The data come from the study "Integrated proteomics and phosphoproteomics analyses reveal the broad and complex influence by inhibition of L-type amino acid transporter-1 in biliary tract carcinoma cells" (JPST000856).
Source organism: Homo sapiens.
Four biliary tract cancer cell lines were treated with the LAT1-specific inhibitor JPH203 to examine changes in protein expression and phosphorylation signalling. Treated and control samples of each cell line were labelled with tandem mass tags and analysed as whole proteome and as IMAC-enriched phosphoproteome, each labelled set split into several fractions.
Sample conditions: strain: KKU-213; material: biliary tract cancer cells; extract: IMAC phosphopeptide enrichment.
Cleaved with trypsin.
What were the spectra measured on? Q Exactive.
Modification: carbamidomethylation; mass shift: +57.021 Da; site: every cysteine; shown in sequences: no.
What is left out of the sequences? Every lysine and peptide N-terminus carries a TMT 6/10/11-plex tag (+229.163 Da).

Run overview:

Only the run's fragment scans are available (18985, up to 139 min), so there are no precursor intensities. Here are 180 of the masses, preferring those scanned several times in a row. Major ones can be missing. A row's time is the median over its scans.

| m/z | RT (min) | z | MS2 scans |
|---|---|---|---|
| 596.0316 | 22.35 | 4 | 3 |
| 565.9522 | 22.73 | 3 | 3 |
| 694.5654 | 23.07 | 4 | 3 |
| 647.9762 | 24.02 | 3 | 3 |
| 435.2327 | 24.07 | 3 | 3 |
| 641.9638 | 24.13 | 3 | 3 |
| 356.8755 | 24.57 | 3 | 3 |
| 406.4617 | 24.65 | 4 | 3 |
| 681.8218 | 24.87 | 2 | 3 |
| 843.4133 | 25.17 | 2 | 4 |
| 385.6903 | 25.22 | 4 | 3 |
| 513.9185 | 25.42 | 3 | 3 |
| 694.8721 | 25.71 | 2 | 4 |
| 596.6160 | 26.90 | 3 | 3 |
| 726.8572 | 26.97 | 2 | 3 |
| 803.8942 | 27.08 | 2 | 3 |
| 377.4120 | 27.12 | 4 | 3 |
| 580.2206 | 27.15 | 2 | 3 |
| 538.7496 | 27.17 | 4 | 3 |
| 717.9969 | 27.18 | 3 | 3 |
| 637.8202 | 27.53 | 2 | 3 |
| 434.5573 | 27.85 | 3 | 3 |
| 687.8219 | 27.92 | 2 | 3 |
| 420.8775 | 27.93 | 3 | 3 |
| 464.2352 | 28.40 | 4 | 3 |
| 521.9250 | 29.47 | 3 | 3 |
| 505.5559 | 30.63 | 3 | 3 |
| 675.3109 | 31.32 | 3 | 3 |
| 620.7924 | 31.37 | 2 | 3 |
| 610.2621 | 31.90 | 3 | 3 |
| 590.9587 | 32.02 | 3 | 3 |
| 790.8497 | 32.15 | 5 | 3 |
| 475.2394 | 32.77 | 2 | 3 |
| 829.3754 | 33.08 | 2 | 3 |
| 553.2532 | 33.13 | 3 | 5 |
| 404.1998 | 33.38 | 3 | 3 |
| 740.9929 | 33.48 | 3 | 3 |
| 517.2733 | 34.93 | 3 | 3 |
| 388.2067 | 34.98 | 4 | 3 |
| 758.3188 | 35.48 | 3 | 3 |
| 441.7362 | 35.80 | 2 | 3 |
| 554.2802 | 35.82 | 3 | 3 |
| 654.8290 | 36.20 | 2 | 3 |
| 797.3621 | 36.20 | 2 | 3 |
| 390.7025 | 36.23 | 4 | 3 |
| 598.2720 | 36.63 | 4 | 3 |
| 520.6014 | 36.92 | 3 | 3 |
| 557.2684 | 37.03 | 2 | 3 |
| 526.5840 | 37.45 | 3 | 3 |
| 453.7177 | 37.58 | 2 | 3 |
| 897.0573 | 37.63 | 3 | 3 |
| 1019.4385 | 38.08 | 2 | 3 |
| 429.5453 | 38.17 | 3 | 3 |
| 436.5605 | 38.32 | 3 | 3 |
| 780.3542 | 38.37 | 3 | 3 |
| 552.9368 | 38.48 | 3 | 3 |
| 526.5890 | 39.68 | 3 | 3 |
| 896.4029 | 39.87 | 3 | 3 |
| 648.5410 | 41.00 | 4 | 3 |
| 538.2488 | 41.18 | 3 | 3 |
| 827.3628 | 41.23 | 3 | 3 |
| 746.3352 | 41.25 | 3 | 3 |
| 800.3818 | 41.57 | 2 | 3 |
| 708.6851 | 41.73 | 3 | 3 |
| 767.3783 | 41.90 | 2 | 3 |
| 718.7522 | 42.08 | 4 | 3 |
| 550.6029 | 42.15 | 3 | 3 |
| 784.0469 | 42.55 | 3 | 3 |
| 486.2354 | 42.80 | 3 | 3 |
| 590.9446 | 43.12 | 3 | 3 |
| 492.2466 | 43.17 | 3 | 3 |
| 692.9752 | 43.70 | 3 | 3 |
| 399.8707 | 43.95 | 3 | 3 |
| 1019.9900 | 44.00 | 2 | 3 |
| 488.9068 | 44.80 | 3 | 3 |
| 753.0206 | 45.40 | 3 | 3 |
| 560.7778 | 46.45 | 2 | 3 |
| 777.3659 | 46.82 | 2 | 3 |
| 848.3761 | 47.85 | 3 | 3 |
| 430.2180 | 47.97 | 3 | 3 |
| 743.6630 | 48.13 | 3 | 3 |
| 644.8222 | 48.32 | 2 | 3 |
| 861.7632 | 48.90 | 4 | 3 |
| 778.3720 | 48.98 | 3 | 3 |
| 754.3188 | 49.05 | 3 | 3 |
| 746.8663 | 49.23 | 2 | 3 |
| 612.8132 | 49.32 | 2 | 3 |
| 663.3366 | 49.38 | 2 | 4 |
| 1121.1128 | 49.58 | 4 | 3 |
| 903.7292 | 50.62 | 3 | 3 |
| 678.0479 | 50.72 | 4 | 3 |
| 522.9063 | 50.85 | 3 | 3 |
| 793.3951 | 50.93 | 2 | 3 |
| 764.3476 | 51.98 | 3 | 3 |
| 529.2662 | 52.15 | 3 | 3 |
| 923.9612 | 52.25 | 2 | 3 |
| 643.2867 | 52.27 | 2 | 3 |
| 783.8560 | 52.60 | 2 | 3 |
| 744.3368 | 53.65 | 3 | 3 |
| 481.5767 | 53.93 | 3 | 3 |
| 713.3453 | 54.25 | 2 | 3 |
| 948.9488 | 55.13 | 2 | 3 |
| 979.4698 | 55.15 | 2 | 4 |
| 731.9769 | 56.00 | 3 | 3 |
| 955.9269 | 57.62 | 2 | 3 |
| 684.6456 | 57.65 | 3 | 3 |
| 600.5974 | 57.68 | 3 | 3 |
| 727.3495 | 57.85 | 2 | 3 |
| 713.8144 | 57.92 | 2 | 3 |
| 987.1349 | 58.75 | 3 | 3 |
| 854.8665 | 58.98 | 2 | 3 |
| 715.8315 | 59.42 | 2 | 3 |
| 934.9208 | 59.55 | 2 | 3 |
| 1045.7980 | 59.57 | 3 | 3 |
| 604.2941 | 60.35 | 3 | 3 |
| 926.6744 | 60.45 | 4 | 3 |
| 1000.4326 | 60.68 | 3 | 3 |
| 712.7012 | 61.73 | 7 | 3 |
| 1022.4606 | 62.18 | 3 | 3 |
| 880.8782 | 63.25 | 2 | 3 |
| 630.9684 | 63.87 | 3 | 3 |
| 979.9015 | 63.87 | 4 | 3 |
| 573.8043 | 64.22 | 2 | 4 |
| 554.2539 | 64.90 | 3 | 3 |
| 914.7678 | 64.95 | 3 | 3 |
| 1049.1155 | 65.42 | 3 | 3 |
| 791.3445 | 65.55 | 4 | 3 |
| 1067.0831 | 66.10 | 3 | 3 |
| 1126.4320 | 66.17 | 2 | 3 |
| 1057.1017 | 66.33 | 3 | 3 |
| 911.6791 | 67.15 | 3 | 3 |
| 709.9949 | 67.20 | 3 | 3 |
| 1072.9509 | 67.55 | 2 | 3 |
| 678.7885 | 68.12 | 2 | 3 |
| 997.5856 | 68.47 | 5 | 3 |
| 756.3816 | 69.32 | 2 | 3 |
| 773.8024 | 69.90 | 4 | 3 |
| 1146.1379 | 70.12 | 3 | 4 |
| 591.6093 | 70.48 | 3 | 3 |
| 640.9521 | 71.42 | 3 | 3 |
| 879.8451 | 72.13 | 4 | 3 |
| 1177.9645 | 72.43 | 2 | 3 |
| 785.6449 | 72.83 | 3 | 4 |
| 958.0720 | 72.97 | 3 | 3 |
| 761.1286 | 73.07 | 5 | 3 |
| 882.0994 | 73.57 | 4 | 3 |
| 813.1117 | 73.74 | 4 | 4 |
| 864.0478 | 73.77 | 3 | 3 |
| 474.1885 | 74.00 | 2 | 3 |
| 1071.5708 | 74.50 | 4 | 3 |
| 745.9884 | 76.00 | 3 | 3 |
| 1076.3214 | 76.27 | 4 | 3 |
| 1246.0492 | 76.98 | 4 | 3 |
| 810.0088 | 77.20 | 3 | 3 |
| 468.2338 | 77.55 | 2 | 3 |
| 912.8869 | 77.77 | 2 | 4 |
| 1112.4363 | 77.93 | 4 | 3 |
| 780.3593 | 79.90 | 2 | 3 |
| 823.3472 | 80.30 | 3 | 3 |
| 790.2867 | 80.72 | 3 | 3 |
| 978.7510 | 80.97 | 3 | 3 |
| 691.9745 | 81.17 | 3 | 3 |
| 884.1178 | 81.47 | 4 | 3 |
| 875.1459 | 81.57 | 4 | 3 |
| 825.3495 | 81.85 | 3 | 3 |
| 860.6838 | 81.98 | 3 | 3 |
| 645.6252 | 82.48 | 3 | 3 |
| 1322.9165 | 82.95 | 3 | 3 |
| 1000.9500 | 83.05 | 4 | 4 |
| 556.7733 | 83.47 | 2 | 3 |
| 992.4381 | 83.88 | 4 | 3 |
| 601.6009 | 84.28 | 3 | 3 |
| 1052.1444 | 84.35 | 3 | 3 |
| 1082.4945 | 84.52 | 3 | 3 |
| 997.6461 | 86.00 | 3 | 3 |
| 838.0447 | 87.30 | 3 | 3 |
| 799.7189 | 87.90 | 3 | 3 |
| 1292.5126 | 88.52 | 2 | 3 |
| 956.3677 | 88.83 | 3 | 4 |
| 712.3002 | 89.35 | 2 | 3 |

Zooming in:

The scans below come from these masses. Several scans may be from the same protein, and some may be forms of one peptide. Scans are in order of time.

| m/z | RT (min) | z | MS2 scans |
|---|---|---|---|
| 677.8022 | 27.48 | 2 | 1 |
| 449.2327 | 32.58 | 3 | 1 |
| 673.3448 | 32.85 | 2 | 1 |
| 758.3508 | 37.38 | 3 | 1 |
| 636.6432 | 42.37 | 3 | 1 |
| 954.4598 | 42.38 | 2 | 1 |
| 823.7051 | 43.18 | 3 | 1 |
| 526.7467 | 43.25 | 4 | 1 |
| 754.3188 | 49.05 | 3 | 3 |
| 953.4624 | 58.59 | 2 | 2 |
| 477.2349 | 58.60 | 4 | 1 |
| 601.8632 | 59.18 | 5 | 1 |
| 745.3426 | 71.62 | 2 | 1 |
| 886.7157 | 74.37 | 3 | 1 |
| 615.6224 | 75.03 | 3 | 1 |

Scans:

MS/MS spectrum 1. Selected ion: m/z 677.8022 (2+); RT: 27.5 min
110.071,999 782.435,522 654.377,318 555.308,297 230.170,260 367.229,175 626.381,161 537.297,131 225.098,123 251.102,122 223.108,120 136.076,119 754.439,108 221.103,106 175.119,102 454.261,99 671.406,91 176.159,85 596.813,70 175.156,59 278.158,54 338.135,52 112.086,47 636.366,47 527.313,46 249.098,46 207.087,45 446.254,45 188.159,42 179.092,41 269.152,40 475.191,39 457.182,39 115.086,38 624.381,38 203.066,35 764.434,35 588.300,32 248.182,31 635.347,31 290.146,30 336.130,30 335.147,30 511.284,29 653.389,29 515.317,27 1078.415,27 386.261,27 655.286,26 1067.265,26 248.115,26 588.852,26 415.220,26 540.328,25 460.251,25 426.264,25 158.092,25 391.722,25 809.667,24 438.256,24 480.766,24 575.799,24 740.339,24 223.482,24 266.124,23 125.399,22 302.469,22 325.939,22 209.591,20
Best match: HSTVQHSYS[Phospho] 70%; or HSTVQHS[Phospho]YS 25%
Identified fragments (top candidate):
110.071 → H immonium
136.076 → Y immonium
207.087 → int(HS-H2O)
225.098 → int(HS)
230.170 → whole tag
251.102 → y2-H3PO4
266.124 → int(QH)
338.135 → y3-H3PO4
367.229 → b1
391.722 → b5++
426.264 → a2
454.261 → b2
460.251 → b6++
475.191 → y4-H3PO4
527.313 → a3
537.297 → b3-H2O
555.308 → b3
626.381 → a4
636.366 → b4-H2O
654.377 → b4
754.439 → a5
782.435 → b5

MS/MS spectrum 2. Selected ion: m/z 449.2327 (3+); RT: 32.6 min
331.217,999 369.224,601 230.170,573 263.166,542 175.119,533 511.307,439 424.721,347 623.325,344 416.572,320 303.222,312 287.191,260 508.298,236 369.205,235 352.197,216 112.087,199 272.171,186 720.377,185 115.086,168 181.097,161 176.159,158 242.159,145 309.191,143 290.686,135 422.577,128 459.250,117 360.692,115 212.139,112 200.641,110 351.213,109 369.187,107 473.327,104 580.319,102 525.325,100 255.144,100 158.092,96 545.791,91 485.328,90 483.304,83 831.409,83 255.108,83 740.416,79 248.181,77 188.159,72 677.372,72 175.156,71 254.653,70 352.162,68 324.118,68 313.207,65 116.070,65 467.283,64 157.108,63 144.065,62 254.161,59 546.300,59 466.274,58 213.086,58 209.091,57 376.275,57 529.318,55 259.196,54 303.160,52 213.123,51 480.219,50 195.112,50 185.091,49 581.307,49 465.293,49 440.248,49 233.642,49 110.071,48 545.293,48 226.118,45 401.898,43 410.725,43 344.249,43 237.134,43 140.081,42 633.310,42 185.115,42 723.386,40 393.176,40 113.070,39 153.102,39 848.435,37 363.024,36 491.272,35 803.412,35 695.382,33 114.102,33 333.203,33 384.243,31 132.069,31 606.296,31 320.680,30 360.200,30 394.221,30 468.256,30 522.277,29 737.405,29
Best match: TPT[Phospho]PDRPPR 99%
Identified fragments:
112.087 → R-NH3 immonium
157.108 → y1-H2O
158.092 → y1-NH3
175.119 → y1
185.091 → int(PD-CO)
185.115 → y3++
195.112 → int(PP)
213.086 → int(PD)
230.170 → whole tag
254.161 → y2-H2O
254.653 → y4-NH3++
255.144 → y2-NH3
263.166 → y4++
272.171 → y2
303.222 → a1
320.680 → y5++
331.217 → b1
351.213 → y3-H2O
352.197 → y3-NH3
360.200 → y6-H2O++
360.692 → y6-NH3++
369.187 → int(PDR)
369.205 → y6++
369.224 → y3
410.725 → y7-H3PO4++
416.572 → prec-H3PO4+++
440.248 → b6-H3PO4++
459.250 → y8-H3PO4++
508.298 → y4-NH3
511.307 → b3-H3PO4
525.325 → y4
623.325 → y5-NH3
720.377 → y6-NH3
723.386 → b5-H3PO4
737.405 → y6

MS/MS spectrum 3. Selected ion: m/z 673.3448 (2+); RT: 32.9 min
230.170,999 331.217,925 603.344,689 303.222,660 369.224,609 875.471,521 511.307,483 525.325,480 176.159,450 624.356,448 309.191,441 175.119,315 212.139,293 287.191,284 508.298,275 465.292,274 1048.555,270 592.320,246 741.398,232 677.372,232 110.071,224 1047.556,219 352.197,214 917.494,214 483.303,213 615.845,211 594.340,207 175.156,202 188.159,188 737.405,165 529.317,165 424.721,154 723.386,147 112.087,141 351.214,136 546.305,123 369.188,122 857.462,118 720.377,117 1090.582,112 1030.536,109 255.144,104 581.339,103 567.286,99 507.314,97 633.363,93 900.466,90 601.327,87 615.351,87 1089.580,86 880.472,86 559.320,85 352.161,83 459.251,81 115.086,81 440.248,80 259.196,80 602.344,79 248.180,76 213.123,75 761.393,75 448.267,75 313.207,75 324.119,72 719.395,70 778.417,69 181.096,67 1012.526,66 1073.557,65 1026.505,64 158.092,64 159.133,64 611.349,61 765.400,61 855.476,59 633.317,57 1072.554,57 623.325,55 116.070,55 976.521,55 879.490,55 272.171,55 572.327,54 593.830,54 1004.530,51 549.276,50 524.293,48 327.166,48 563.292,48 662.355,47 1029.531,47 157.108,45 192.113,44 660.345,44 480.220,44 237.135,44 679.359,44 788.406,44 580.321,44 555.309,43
Same neutral mass as scan 2, at another charge and at about the same time. Shared peaks include scan 2's b1, y1, y2, y3, y4 and y6.
Best match: TPT[Phospho]PDRPPR 99%
Identified fragments:
112.087 → R-NH3 immonium
157.108 → y1-H2O
158.092 → y1-NH3
175.119 → y1
230.170 → whole tag
255.144 → y2-NH3
272.171 → y2
303.222 → a1
331.217 → b1
351.214 → y3-H2O
352.197 → y3-NH3
369.188 → int(PDR)
369.224 → y3
440.248 → b6-H3PO4++
459.251 → y8-H3PO4++
507.314 → y4-H2O
508.298 → y4-NH3
511.307 → b3-H3PO4
525.325 → y4
563.292 → int(PDRPP)
623.325 → y5-NH3
624.356 → prec-H3PO4++
719.395 → y6-H2O
720.377 → y6-NH3
723.386 → b5-H3PO4
737.405 → y6
879.490 → b6-H3PO4
917.494 → y8-H3PO4

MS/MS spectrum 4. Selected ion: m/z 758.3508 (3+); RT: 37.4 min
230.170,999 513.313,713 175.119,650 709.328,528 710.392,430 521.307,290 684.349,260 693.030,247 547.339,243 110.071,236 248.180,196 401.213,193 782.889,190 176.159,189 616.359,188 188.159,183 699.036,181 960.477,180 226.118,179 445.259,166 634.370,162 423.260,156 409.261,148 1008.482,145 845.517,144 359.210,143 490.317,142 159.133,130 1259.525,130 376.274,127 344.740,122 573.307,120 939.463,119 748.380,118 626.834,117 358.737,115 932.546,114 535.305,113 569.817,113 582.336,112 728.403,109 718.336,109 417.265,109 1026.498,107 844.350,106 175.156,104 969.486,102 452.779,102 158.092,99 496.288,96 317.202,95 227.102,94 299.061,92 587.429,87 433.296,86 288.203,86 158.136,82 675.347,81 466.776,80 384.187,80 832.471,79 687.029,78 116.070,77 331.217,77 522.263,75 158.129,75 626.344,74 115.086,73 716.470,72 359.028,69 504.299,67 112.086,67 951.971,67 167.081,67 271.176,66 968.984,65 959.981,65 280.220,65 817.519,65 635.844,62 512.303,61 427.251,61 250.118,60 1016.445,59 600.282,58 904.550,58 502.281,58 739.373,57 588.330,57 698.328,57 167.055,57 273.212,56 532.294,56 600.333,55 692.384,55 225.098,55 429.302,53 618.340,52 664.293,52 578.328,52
Best match: KEESHS[Phospho]NDQS[Phospho]PQIR 99%
Identified fragments:
110.071 → H immonium
112.086 → R-NH3 immonium
158.092 → y1-NH3
175.119 → y1
230.170 → whole tag
271.176 → y2-NH3
288.203 → y2
358.737 → b2++
423.260 → b3++
466.776 → b4++
496.288 → y4-NH3
513.313 → y4
535.305 → b5++
569.817 → b6-H3PO4++
582.336 → y5-H3PO4
587.429 → b1
626.834 → b7-H3PO4++
684.349 → b8-H3PO4++
710.392 → y6-H3PO4
716.470 → b2
748.380 → b9-H3PO4++
817.519 → a3
845.517 → b3
904.550 → a4
932.546 → b4
939.463 → y8-H3PO4

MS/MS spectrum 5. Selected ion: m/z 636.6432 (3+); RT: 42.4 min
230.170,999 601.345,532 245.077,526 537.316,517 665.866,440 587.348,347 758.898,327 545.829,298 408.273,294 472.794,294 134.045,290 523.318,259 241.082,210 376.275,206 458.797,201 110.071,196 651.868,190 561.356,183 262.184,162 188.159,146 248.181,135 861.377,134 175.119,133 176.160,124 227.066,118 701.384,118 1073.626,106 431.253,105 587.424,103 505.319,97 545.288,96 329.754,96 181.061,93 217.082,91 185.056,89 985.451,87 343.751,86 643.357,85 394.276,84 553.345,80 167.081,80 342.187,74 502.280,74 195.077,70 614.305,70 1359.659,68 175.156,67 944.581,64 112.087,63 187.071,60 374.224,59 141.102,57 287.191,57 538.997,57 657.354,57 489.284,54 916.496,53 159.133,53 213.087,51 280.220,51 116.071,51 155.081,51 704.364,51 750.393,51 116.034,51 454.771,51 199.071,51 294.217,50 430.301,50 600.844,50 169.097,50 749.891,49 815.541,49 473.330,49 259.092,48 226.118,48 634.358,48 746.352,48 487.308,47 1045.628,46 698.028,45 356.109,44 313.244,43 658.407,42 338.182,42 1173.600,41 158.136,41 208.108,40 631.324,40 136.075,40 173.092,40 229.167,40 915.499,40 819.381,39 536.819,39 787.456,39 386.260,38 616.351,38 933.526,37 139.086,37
Best match: KVEEEQEADEED 99%
Identified fragments:
116.034 → y1-H2O
134.045 → y1
230.170 → whole tag
245.077 → y2-H2O
294.217 → b1++
343.751 → b2++
408.273 → b3++
472.794 → b4++
537.316 → b5++
587.424 → b1
601.345 → b6++
657.354 → b7-NH3++
665.866 → b7++
701.384 → b8++
749.891 → b9-H2O++
750.393 → b9-H2O++ isotope
758.898 → b9++
815.541 → b3
944.581 → b4
1045.628 → a5
1073.626 → b5

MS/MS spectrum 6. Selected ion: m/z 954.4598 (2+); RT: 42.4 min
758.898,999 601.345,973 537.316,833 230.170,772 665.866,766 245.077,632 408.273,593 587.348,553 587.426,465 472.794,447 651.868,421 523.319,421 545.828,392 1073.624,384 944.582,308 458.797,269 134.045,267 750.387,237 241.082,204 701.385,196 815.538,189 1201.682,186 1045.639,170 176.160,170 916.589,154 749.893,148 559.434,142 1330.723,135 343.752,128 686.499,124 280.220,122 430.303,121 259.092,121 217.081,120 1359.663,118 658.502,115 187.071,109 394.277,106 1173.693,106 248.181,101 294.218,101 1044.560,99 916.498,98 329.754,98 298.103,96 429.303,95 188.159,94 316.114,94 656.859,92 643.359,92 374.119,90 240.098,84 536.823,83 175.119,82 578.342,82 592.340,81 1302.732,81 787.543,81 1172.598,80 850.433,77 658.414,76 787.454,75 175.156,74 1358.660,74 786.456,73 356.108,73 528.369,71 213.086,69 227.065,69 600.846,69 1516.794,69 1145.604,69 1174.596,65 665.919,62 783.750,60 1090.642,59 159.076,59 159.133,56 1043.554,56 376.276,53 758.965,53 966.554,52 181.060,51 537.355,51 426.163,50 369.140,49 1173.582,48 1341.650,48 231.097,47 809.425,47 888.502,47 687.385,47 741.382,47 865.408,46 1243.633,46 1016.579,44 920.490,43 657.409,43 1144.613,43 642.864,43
The same neutral mass as scan 5, in a different charge state and at about the same time. Recurring here: scan 5's b3, b4, b5, b6++, b7++, b8++, b9++ and y1.
Best match: KVEEEQEADEED 99%
Identified fragments:
134.045 → y1
230.170 → whole tag
245.077 → y2-H2O
298.103 → int(EAD-H2O)
316.114 → int(EAD)
374.119 → y3-H2O
559.434 → a1
587.426 → b1
592.340 → b6-H2O++
601.345 → b6++
656.859 → b7-H2O++
658.502 → a2
665.866 → b7++
686.499 → b2
701.385 → b8++
749.893 → b9-H2O++
750.387 → b9-NH3++
758.898 → b9++
787.543 → a3
815.538 → b3
916.589 → a4
944.582 → b4
1073.624 → b5
1173.693 → a6
1201.682 → b6
1302.732 → a7
1330.723 → b7
1516.794 → b9

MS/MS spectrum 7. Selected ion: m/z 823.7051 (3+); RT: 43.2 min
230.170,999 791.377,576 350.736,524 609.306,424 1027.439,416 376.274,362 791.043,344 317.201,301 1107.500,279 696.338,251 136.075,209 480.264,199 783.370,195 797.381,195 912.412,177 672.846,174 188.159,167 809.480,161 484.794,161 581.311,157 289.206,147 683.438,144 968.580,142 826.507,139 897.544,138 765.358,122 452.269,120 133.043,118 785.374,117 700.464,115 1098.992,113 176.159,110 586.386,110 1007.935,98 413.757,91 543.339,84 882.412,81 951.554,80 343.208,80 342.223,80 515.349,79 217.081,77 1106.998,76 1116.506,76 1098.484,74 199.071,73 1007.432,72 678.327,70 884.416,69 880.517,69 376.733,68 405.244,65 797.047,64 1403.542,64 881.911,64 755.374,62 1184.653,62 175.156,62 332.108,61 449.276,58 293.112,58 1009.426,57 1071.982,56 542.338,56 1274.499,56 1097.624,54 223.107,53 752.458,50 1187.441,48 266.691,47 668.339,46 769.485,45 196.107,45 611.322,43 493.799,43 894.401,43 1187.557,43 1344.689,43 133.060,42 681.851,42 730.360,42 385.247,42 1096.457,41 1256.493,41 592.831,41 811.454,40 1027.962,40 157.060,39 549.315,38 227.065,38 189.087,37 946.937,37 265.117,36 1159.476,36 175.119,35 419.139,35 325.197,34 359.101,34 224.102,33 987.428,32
Best match: SYESSEDCSEAAGS[Phospho]PARK 99%
Identified fragments:
133.043 → C(cam) immonium
136.075 → Y immonium
189.087 → int(ES-CO)
199.071 → int(ES-H2O)
217.081 → int(ES)
230.170 → whole tag
265.117 → int(YE-CO)
266.691 → y2++
289.206 → a1
293.112 → int(YE)
317.201 → b1
325.197 → int(PAR)
332.108 → int(SED)
342.223 → y4-NH3++
350.736 → y4++
376.274 → y1
385.247 → y5-H3PO4++
413.757 → y6-H3PO4++
419.139 → int(SSED)
449.276 → y7-H3PO4++
452.269 → a2
480.264 → b2
484.794 → y8-H3PO4++
515.349 → y2-NH3
549.315 → y9-H3PO4++
581.311 → a3
586.386 → y3-NH3
592.831 → y10-H3PO4++
609.306 → b3
668.339 → a4
672.846 → y11-H3PO4++
678.327 → b4-H2O
683.438 → y4-NH3
696.338 → b4
700.464 → y4
730.360 → y12-H3PO4++
755.374 → a5
765.358 → b5-H2O
769.485 → y5-H3PO4
783.370 → b5
791.043 → prec-H3PO4+++
791.377 → prec-H3PO4+++ isotope
826.507 → y6-H3PO4
881.911 → y15-H3PO4++
882.412 → y15-H3PO4++ isotope
884.416 → a6
894.401 → b6-H2O
897.544 → y7-H3PO4
912.412 → b6
968.580 → y8-H3PO4
1009.426 → b7-H2O
1027.439 → b7
1027.962 → y17-H3PO4++
1097.624 → y9-H3PO4
1184.653 → y10-H3PO4
1256.493 → b9-H2O
1274.499 → b9
1344.689 → y11-H3PO4
1403.542 → b10

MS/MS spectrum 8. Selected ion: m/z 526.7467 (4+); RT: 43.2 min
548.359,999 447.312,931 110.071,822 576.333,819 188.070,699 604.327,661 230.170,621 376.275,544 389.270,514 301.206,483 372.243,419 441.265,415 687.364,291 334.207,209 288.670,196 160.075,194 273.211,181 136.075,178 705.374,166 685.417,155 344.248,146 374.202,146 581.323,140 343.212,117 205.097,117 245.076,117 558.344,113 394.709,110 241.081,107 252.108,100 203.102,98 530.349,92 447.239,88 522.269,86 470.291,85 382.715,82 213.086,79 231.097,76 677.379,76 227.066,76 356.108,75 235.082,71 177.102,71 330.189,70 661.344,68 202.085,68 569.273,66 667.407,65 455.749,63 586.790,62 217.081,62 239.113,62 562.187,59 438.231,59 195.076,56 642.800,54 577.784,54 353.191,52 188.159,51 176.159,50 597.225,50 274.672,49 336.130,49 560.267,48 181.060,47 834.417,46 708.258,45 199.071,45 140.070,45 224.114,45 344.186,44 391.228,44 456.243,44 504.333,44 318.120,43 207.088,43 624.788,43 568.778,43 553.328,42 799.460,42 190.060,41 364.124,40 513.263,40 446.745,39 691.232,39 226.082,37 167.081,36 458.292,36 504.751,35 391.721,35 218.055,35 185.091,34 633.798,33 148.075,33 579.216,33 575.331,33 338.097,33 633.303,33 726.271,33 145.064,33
Best match: AAS[Phospho]YTEEDENHTAK 95%
Identified fragments:
110.071 → H immonium
136.075 → Y immonium
203.102 → int(TE-CO)
213.086 → int(TE-H2O)
217.081 → int(ED-CO)
224.114 → int(NH-CO)
227.066 → int(ED-H2O)
230.170 → whole tag
231.097 → int(TE)
239.113 → int(HT)
245.076 → int(ED)
252.108 → int(NH)
273.211 → a1
301.206 → b1
334.207 → y4-H2O++
343.212 → y4++
344.248 → a2
372.243 → b2
376.275 → y1
391.228 → y5-H2O++
391.721 → y5-NH3++
441.265 → b3-H3PO4
447.312 → y2
455.749 → y6-H2O++
456.243 → y6-NH3++
513.263 → y7-H2O++
522.269 → y7++
530.349 → y3-H2O
548.359 → y3
577.784 → y8-H2O++
586.790 → y8++
604.327 → b4-H3PO4
642.800 → y9-NH3++
667.407 → y4-H2O
685.417 → y4
705.374 → b5-H3PO4
799.460 → y5
834.417 → b6-H3PO4

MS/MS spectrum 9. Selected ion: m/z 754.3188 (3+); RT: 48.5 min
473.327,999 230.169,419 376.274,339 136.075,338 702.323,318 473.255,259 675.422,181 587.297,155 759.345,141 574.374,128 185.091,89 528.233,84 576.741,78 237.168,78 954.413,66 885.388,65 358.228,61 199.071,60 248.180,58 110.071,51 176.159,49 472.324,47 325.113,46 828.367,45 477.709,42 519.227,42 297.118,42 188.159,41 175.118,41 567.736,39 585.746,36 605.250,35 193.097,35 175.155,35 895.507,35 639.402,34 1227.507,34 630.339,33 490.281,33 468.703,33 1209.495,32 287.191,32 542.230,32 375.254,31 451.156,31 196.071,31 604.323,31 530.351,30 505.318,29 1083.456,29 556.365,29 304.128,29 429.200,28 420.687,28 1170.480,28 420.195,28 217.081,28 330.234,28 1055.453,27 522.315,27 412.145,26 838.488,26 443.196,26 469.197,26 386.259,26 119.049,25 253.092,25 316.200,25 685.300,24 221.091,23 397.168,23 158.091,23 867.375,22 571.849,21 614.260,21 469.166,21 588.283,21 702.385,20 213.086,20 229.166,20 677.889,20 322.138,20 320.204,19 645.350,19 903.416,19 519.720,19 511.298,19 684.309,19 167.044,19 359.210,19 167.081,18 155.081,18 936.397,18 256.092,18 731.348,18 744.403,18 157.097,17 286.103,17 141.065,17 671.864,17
Best match: GADNDGS[Phospho]GSES[Phospho]GYTTPK 50%; or GADNDGS[Phospho]GS[Phospho]ESGYTTPK 45%
Identified fragments (top candidate):
136.075 → Y immonium
193.097 → int(GY-CO)
199.071 → int(SE-H2O)
217.081 → int(SE)
221.091 → int(GY)
230.169 → whole tag
237.168 → y2++
287.191 → b1
304.128 → int(GYT-H2O)
322.138 → int(GYT)
330.234 → a2
358.228 → b2
376.274 → y1
473.255 → b3
473.327 → y2
556.365 → y3-H2O
574.374 → y3
587.297 → b4
675.422 → y4
684.309 → b5-H2O
685.300 → b5-NH3
702.323 → b5
731.348 → a6
759.345 → b6
828.367 → b7-H3PO4
838.488 → y5
885.388 → b8-H3PO4
895.507 → y6

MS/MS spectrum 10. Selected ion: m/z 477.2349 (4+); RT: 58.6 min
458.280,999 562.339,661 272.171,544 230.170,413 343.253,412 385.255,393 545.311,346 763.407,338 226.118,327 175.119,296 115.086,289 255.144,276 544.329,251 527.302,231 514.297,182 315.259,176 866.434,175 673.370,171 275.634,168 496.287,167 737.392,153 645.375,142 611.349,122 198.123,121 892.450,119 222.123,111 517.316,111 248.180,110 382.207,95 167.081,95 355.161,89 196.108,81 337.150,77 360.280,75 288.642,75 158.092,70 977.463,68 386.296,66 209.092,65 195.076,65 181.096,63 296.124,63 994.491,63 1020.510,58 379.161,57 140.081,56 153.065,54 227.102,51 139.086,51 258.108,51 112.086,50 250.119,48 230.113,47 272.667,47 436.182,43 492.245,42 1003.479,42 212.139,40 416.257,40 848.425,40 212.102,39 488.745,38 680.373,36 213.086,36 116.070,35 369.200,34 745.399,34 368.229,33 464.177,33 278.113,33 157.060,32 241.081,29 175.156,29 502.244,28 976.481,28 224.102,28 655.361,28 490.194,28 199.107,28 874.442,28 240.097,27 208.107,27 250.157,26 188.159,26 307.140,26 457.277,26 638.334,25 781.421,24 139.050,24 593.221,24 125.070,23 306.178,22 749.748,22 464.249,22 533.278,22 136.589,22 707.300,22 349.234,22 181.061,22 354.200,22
Best match: LDSQPQETS[Phospho]PELPR 80%; or LDSQPQET[Phospho]SPELPR 20%
Identified fragments (top candidate):
112.086 → R-NH3 immonium
136.589 → y2++
158.092 → y1-NH3
175.119 → y1
198.123 → int(QP-CO)
199.107 → int(PE-CO)
209.092 → int(PE-H2O)
226.118 → int(QP)
227.102 → int(PE)
230.113 → int(QE-CO)
230.170 → whole tag
240.097 → int(QE-H2O)
255.144 → y2-NH3
258.108 → int(QE)
272.171 → y2
306.178 → y5++
315.259 → a1
337.150 → int(PQE-H2O)
343.253 → b1
355.161 → int(PQE)
368.229 → y3-NH3
385.255 → y3
458.280 → b2
496.287 → y4-H2O
514.297 → y4
517.316 → a3
527.302 → b3-H2O
545.311 → b3
611.349 → y5
645.375 → a4
655.361 → b4-H2O
673.370 → b4
680.373 → y6-H3PO4
781.421 → y7-H3PO4

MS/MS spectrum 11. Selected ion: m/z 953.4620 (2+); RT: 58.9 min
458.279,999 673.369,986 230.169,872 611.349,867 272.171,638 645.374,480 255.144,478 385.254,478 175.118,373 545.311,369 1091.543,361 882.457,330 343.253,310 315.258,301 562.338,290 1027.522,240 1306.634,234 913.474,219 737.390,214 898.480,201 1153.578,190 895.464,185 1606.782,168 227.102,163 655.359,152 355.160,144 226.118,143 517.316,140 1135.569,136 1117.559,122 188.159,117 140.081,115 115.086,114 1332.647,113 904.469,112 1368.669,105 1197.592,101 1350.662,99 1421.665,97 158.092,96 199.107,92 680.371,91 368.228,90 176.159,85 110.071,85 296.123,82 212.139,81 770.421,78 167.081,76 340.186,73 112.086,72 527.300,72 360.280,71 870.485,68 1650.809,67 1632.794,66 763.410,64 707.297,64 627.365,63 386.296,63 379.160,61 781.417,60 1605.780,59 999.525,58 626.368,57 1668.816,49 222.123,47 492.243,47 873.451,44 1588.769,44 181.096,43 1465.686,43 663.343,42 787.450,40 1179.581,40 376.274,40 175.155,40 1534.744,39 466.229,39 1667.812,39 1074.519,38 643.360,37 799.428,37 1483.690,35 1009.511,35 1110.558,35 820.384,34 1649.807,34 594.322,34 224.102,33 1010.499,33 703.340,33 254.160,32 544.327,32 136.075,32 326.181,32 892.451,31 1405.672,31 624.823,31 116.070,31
Best match: LDSQPQETS[Phospho]PELPR 98%
Identified fragments:
112.086 → R-NH3 immonium
158.092 → y1-NH3
175.118 → y1
199.107 → int(PE-CO)
226.118 → int(QP)
227.102 → int(PE)
230.169 → whole tag
254.160 → y2-H2O
255.144 → y2-NH3
272.171 → y2
315.258 → a1
340.186 → int(PEL)
343.253 → b1
355.160 → int(PQE)
368.228 → y3-NH3
385.254 → y3
458.279 → b2
517.316 → a3
527.300 → b3-H2O
545.311 → b3
594.322 → y5-NH3
611.349 → y5
645.374 → a4
655.359 → b4-H2O
673.369 → b4
680.371 → y6-H3PO4
770.421 → b5
781.417 → y7-H3PO4
870.485 → a6
898.480 → b6
904.469 → prec-H3PO4++
999.525 → a7
1009.511 → b7-H2O
1010.499 → b7-NH3
1027.522 → b7
1110.558 → b8-H2O
1135.569 → y10-H3PO4
1197.592 → b9-H3PO4
1350.662 → y12-H3PO4
1465.686 → y13-H3PO4

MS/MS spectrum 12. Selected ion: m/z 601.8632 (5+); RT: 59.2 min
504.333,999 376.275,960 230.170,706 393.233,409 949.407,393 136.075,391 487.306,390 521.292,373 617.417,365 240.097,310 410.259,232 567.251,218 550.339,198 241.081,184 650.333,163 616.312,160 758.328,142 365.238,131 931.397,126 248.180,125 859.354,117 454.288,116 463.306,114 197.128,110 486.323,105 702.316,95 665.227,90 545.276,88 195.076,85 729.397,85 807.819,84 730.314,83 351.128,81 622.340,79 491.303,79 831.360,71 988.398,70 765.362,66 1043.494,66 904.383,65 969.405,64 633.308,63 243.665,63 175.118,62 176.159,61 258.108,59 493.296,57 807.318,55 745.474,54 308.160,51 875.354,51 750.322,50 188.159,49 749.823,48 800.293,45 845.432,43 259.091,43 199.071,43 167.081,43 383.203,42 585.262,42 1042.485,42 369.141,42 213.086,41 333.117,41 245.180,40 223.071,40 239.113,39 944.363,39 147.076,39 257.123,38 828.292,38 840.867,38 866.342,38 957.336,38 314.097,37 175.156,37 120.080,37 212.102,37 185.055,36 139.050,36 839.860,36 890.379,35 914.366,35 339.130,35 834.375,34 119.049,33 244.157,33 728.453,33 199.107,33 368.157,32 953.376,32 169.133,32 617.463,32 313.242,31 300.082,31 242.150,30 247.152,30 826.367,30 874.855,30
Best match: YQEDS[Phospho]DPERS[Phospho]DYEEQQLQK 90%; or YQEDS[Phospho]DPERSDY[Phospho]EEQQLQK 10%
Identified fragments (top candidate):
136.075 → Y immonium
213.086 → int(DP)
230.170 → whole tag
240.097 → int(QE-H2O)
241.081 → int(EE-H2O)
242.150 → int(QL)
244.157 → y2-NH3++
257.123 → int(QQ)
258.108 → int(QE)
259.091 → int(EE)
365.238 → a1
376.275 → y1
383.203 → int(PER)
393.233 → b1
486.323 → y2-H2O
487.306 → y2-NH3
493.296 → a2
504.333 → y2
521.292 → b2
617.417 → y3
622.340 → a3
633.308 → b3-NH3
650.333 → b3
665.227 → int(PERS[Phospho]D)
728.453 → y4-NH3
745.474 → y4
765.362 → b4
807.318 → b11-H3PO4++
807.819 → b11-H3PO4++ isotope
828.292 → int(PERS[Phospho]DY)
834.375 → b5-H3PO4
949.407 → b6-H3PO4
953.376 → b13-H3PO4++

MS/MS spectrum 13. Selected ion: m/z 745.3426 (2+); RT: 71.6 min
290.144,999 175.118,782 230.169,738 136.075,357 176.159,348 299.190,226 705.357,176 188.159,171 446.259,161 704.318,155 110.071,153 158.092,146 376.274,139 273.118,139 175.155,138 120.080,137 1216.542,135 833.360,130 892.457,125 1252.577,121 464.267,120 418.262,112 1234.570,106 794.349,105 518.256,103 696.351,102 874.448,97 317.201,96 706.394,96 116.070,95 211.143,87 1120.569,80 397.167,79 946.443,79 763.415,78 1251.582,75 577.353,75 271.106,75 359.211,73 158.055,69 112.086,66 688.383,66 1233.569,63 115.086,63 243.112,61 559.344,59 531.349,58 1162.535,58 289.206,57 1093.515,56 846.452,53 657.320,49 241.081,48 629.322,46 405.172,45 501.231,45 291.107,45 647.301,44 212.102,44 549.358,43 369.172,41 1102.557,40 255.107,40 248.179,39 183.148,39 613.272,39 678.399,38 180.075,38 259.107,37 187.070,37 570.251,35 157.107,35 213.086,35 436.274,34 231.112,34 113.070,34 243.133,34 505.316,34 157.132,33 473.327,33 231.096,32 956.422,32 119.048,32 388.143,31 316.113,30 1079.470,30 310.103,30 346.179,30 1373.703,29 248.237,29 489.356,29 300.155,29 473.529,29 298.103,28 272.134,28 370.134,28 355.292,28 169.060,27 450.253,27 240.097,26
Best match: S[Phospho]FIEGELDDR 99%
Identified fragments:
112.086 → R-NH3 immonium
120.080 → F immonium
157.107 → y1-H2O
158.092 → y1-NH3
175.118 → y1
230.169 → whole tag
272.134 → y2-H2O
273.118 → y2-NH3
290.144 → y2
298.103 → int(EGE-H2O)
300.155 → int(IEG)
316.113 → int(EGE)
369.172 → a1
388.143 → y3-NH3
397.167 → b1
405.172 → y3
446.259 → b2-H3PO4
501.231 → y4-NH3
518.256 → y4
559.344 → b3-H3PO4
629.322 → a3
647.301 → y5
657.320 → b3
688.383 → b4-H3PO4
696.351 → prec-H3PO4++
704.318 → y6
833.360 → y7
874.448 → b6-H3PO4
946.443 → y8
1093.515 → y9
1102.557 → b8-H3PO4

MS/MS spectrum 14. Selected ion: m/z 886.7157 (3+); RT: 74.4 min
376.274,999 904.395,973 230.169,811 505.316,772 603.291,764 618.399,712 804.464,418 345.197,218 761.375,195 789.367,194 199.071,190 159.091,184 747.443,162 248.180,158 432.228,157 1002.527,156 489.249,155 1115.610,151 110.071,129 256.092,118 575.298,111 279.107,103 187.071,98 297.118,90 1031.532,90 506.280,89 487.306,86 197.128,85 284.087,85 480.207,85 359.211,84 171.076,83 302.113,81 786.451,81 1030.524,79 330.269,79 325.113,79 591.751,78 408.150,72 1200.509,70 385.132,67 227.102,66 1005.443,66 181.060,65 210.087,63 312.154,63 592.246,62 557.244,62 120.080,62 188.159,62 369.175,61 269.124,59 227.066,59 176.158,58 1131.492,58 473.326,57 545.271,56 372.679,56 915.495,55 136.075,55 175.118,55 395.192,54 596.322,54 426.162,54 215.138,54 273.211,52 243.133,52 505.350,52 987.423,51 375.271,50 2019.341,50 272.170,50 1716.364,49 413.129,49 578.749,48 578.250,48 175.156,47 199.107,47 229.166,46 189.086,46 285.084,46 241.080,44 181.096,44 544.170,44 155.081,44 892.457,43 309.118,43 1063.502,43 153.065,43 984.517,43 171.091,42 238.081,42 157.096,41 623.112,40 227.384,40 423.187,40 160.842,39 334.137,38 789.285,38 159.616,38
Best match: DSGNWDTS[Phospho]GSELS[Phospho]EGELEK 70%; or DSGNWDTSGS[Phospho]ELS[Phospho]EGELEK 30%
Identified fragments (top candidate):
159.091 → W immonium
187.071 → int(EG)
215.138 → int(EL-CO)
230.169 → whole tag
243.133 → int(EL)
302.113 → int(WD)
345.197 → b1
376.274 → y1
432.228 → b2
487.306 → y2-H2O
489.249 → b3
505.316 → y2
575.298 → a4
603.291 → b4
618.399 → y3
747.443 → y4
761.375 → a5
786.451 → y5-H2O
789.367 → b5
804.464 → y5
904.395 → b6
915.495 → y6-H2O
1002.527 → y7-H3PO4
1005.443 → b7
1115.610 → y8-H3PO4
1131.492 → b9-H3PO4

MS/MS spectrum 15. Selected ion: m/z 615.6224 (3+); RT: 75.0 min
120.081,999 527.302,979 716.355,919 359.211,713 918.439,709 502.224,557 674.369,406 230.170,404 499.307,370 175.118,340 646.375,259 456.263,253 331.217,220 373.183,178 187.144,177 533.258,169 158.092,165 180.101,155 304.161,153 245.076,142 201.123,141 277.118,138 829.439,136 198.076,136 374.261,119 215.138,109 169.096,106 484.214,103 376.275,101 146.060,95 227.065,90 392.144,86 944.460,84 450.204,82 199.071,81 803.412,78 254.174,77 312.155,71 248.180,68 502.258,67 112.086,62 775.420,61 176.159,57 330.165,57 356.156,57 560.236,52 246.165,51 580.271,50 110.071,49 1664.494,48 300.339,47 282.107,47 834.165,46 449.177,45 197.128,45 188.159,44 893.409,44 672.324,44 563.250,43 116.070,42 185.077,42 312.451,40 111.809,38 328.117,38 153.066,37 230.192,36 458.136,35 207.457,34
Best match: EPAFEDITLES[Phospho]ER 99%
Identified fragments:
112.086 → R-NH3 immonium
120.081 → F immonium
158.092 → y1-NH3
169.096 → int(PA)
175.118 → y1
187.144 → int(IT-CO)
197.128 → int(IT-H2O)
215.138 → int(IT)
227.065 → int(ED-H2O)
230.170 → whole tag
245.076 → int(ED)
277.118 → int(FE)
304.161 → y2
312.155 → int(DIT-H2O)
330.165 → int(DIT)
331.217 → a1
359.211 → b1
373.183 → y3-H3PO4
392.144 → int(FED)
456.263 → b2
499.307 → a3
502.224 → y4-H3PO4
527.302 → b3
560.236 → int(PAFED)
646.375 → a4
674.369 → b4
716.355 → y6-H3PO4
775.420 → a5
803.412 → b5
829.439 → y7-H3PO4
918.439 → b6
944.460 → y8-H3PO4

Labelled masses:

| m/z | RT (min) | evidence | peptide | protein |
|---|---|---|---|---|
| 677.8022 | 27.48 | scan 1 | HSTVQHSYS[Phospho] (site uncertain) | DSG2 |
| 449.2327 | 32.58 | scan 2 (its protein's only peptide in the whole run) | TPT[Phospho]PDRPPR | DDIT4 (rests on one peptide) |
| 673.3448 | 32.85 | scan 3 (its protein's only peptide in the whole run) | TPT[Phospho]PDRPPR | DDIT4 (rests on one peptide) |
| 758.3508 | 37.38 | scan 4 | KEESHS[Phospho]NDQS[Phospho]PQIR | EML4 |
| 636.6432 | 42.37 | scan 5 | KVEEEQEADEED | TMX1 |
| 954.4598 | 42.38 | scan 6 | KVEEEQEADEED | TMX1 |
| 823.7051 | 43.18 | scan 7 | SYESSEDCSEAAGS[Phospho]PARK | ALKBH5 |
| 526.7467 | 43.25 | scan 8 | AAS[Phospho]YTEEDENHTAK | DSG2 |
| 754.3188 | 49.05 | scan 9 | GADNDGS[Phospho]GSES[Phospho]GYTTPK (site uncertain) | NUFIP2 |
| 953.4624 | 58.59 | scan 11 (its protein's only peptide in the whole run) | LDSQPQETS[Phospho]PELPR | TRAFD1 (rests on one peptide) |
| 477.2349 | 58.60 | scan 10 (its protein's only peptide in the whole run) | LDSQPQETS[Phospho]PELPR (site uncertain) | TRAFD1 (rests on one peptide) |
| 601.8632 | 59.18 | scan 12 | YQEDS[Phospho]DPERS[Phospho]DYEEQQLQK (site uncertain) | ALKBH5 |
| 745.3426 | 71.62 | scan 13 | S[Phospho]FIEGELDDR | DSG2 |
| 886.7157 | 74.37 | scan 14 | DSGNWDTS[Phospho]GSELS[Phospho]EGELEK (site uncertain) | PRPF40A |
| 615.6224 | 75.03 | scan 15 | EPAFEDITLES[Phospho]ER | PRPF40A |

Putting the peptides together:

- Scans 1, 8 and 13: 3 peptides of Desmoglein-2 (DSG2, Q14126). These scans cover residues 780-793, 815-824 and 1110-1118 of its 1118 residues.
- Scans 7 and 12: 2 peptides of RNA demethylase ALKBH5 (ALKBH5, Q6P6C2). These scans cover residues 60-78 and 371-388 of its 394 residues.
- Scans 14 and 15: 2 peptides of Pre-mRNA-processing factor 40 homolog A (PRPF40A, O75400). These scans cover residues 777-789 and 926-944 of its 957 residues.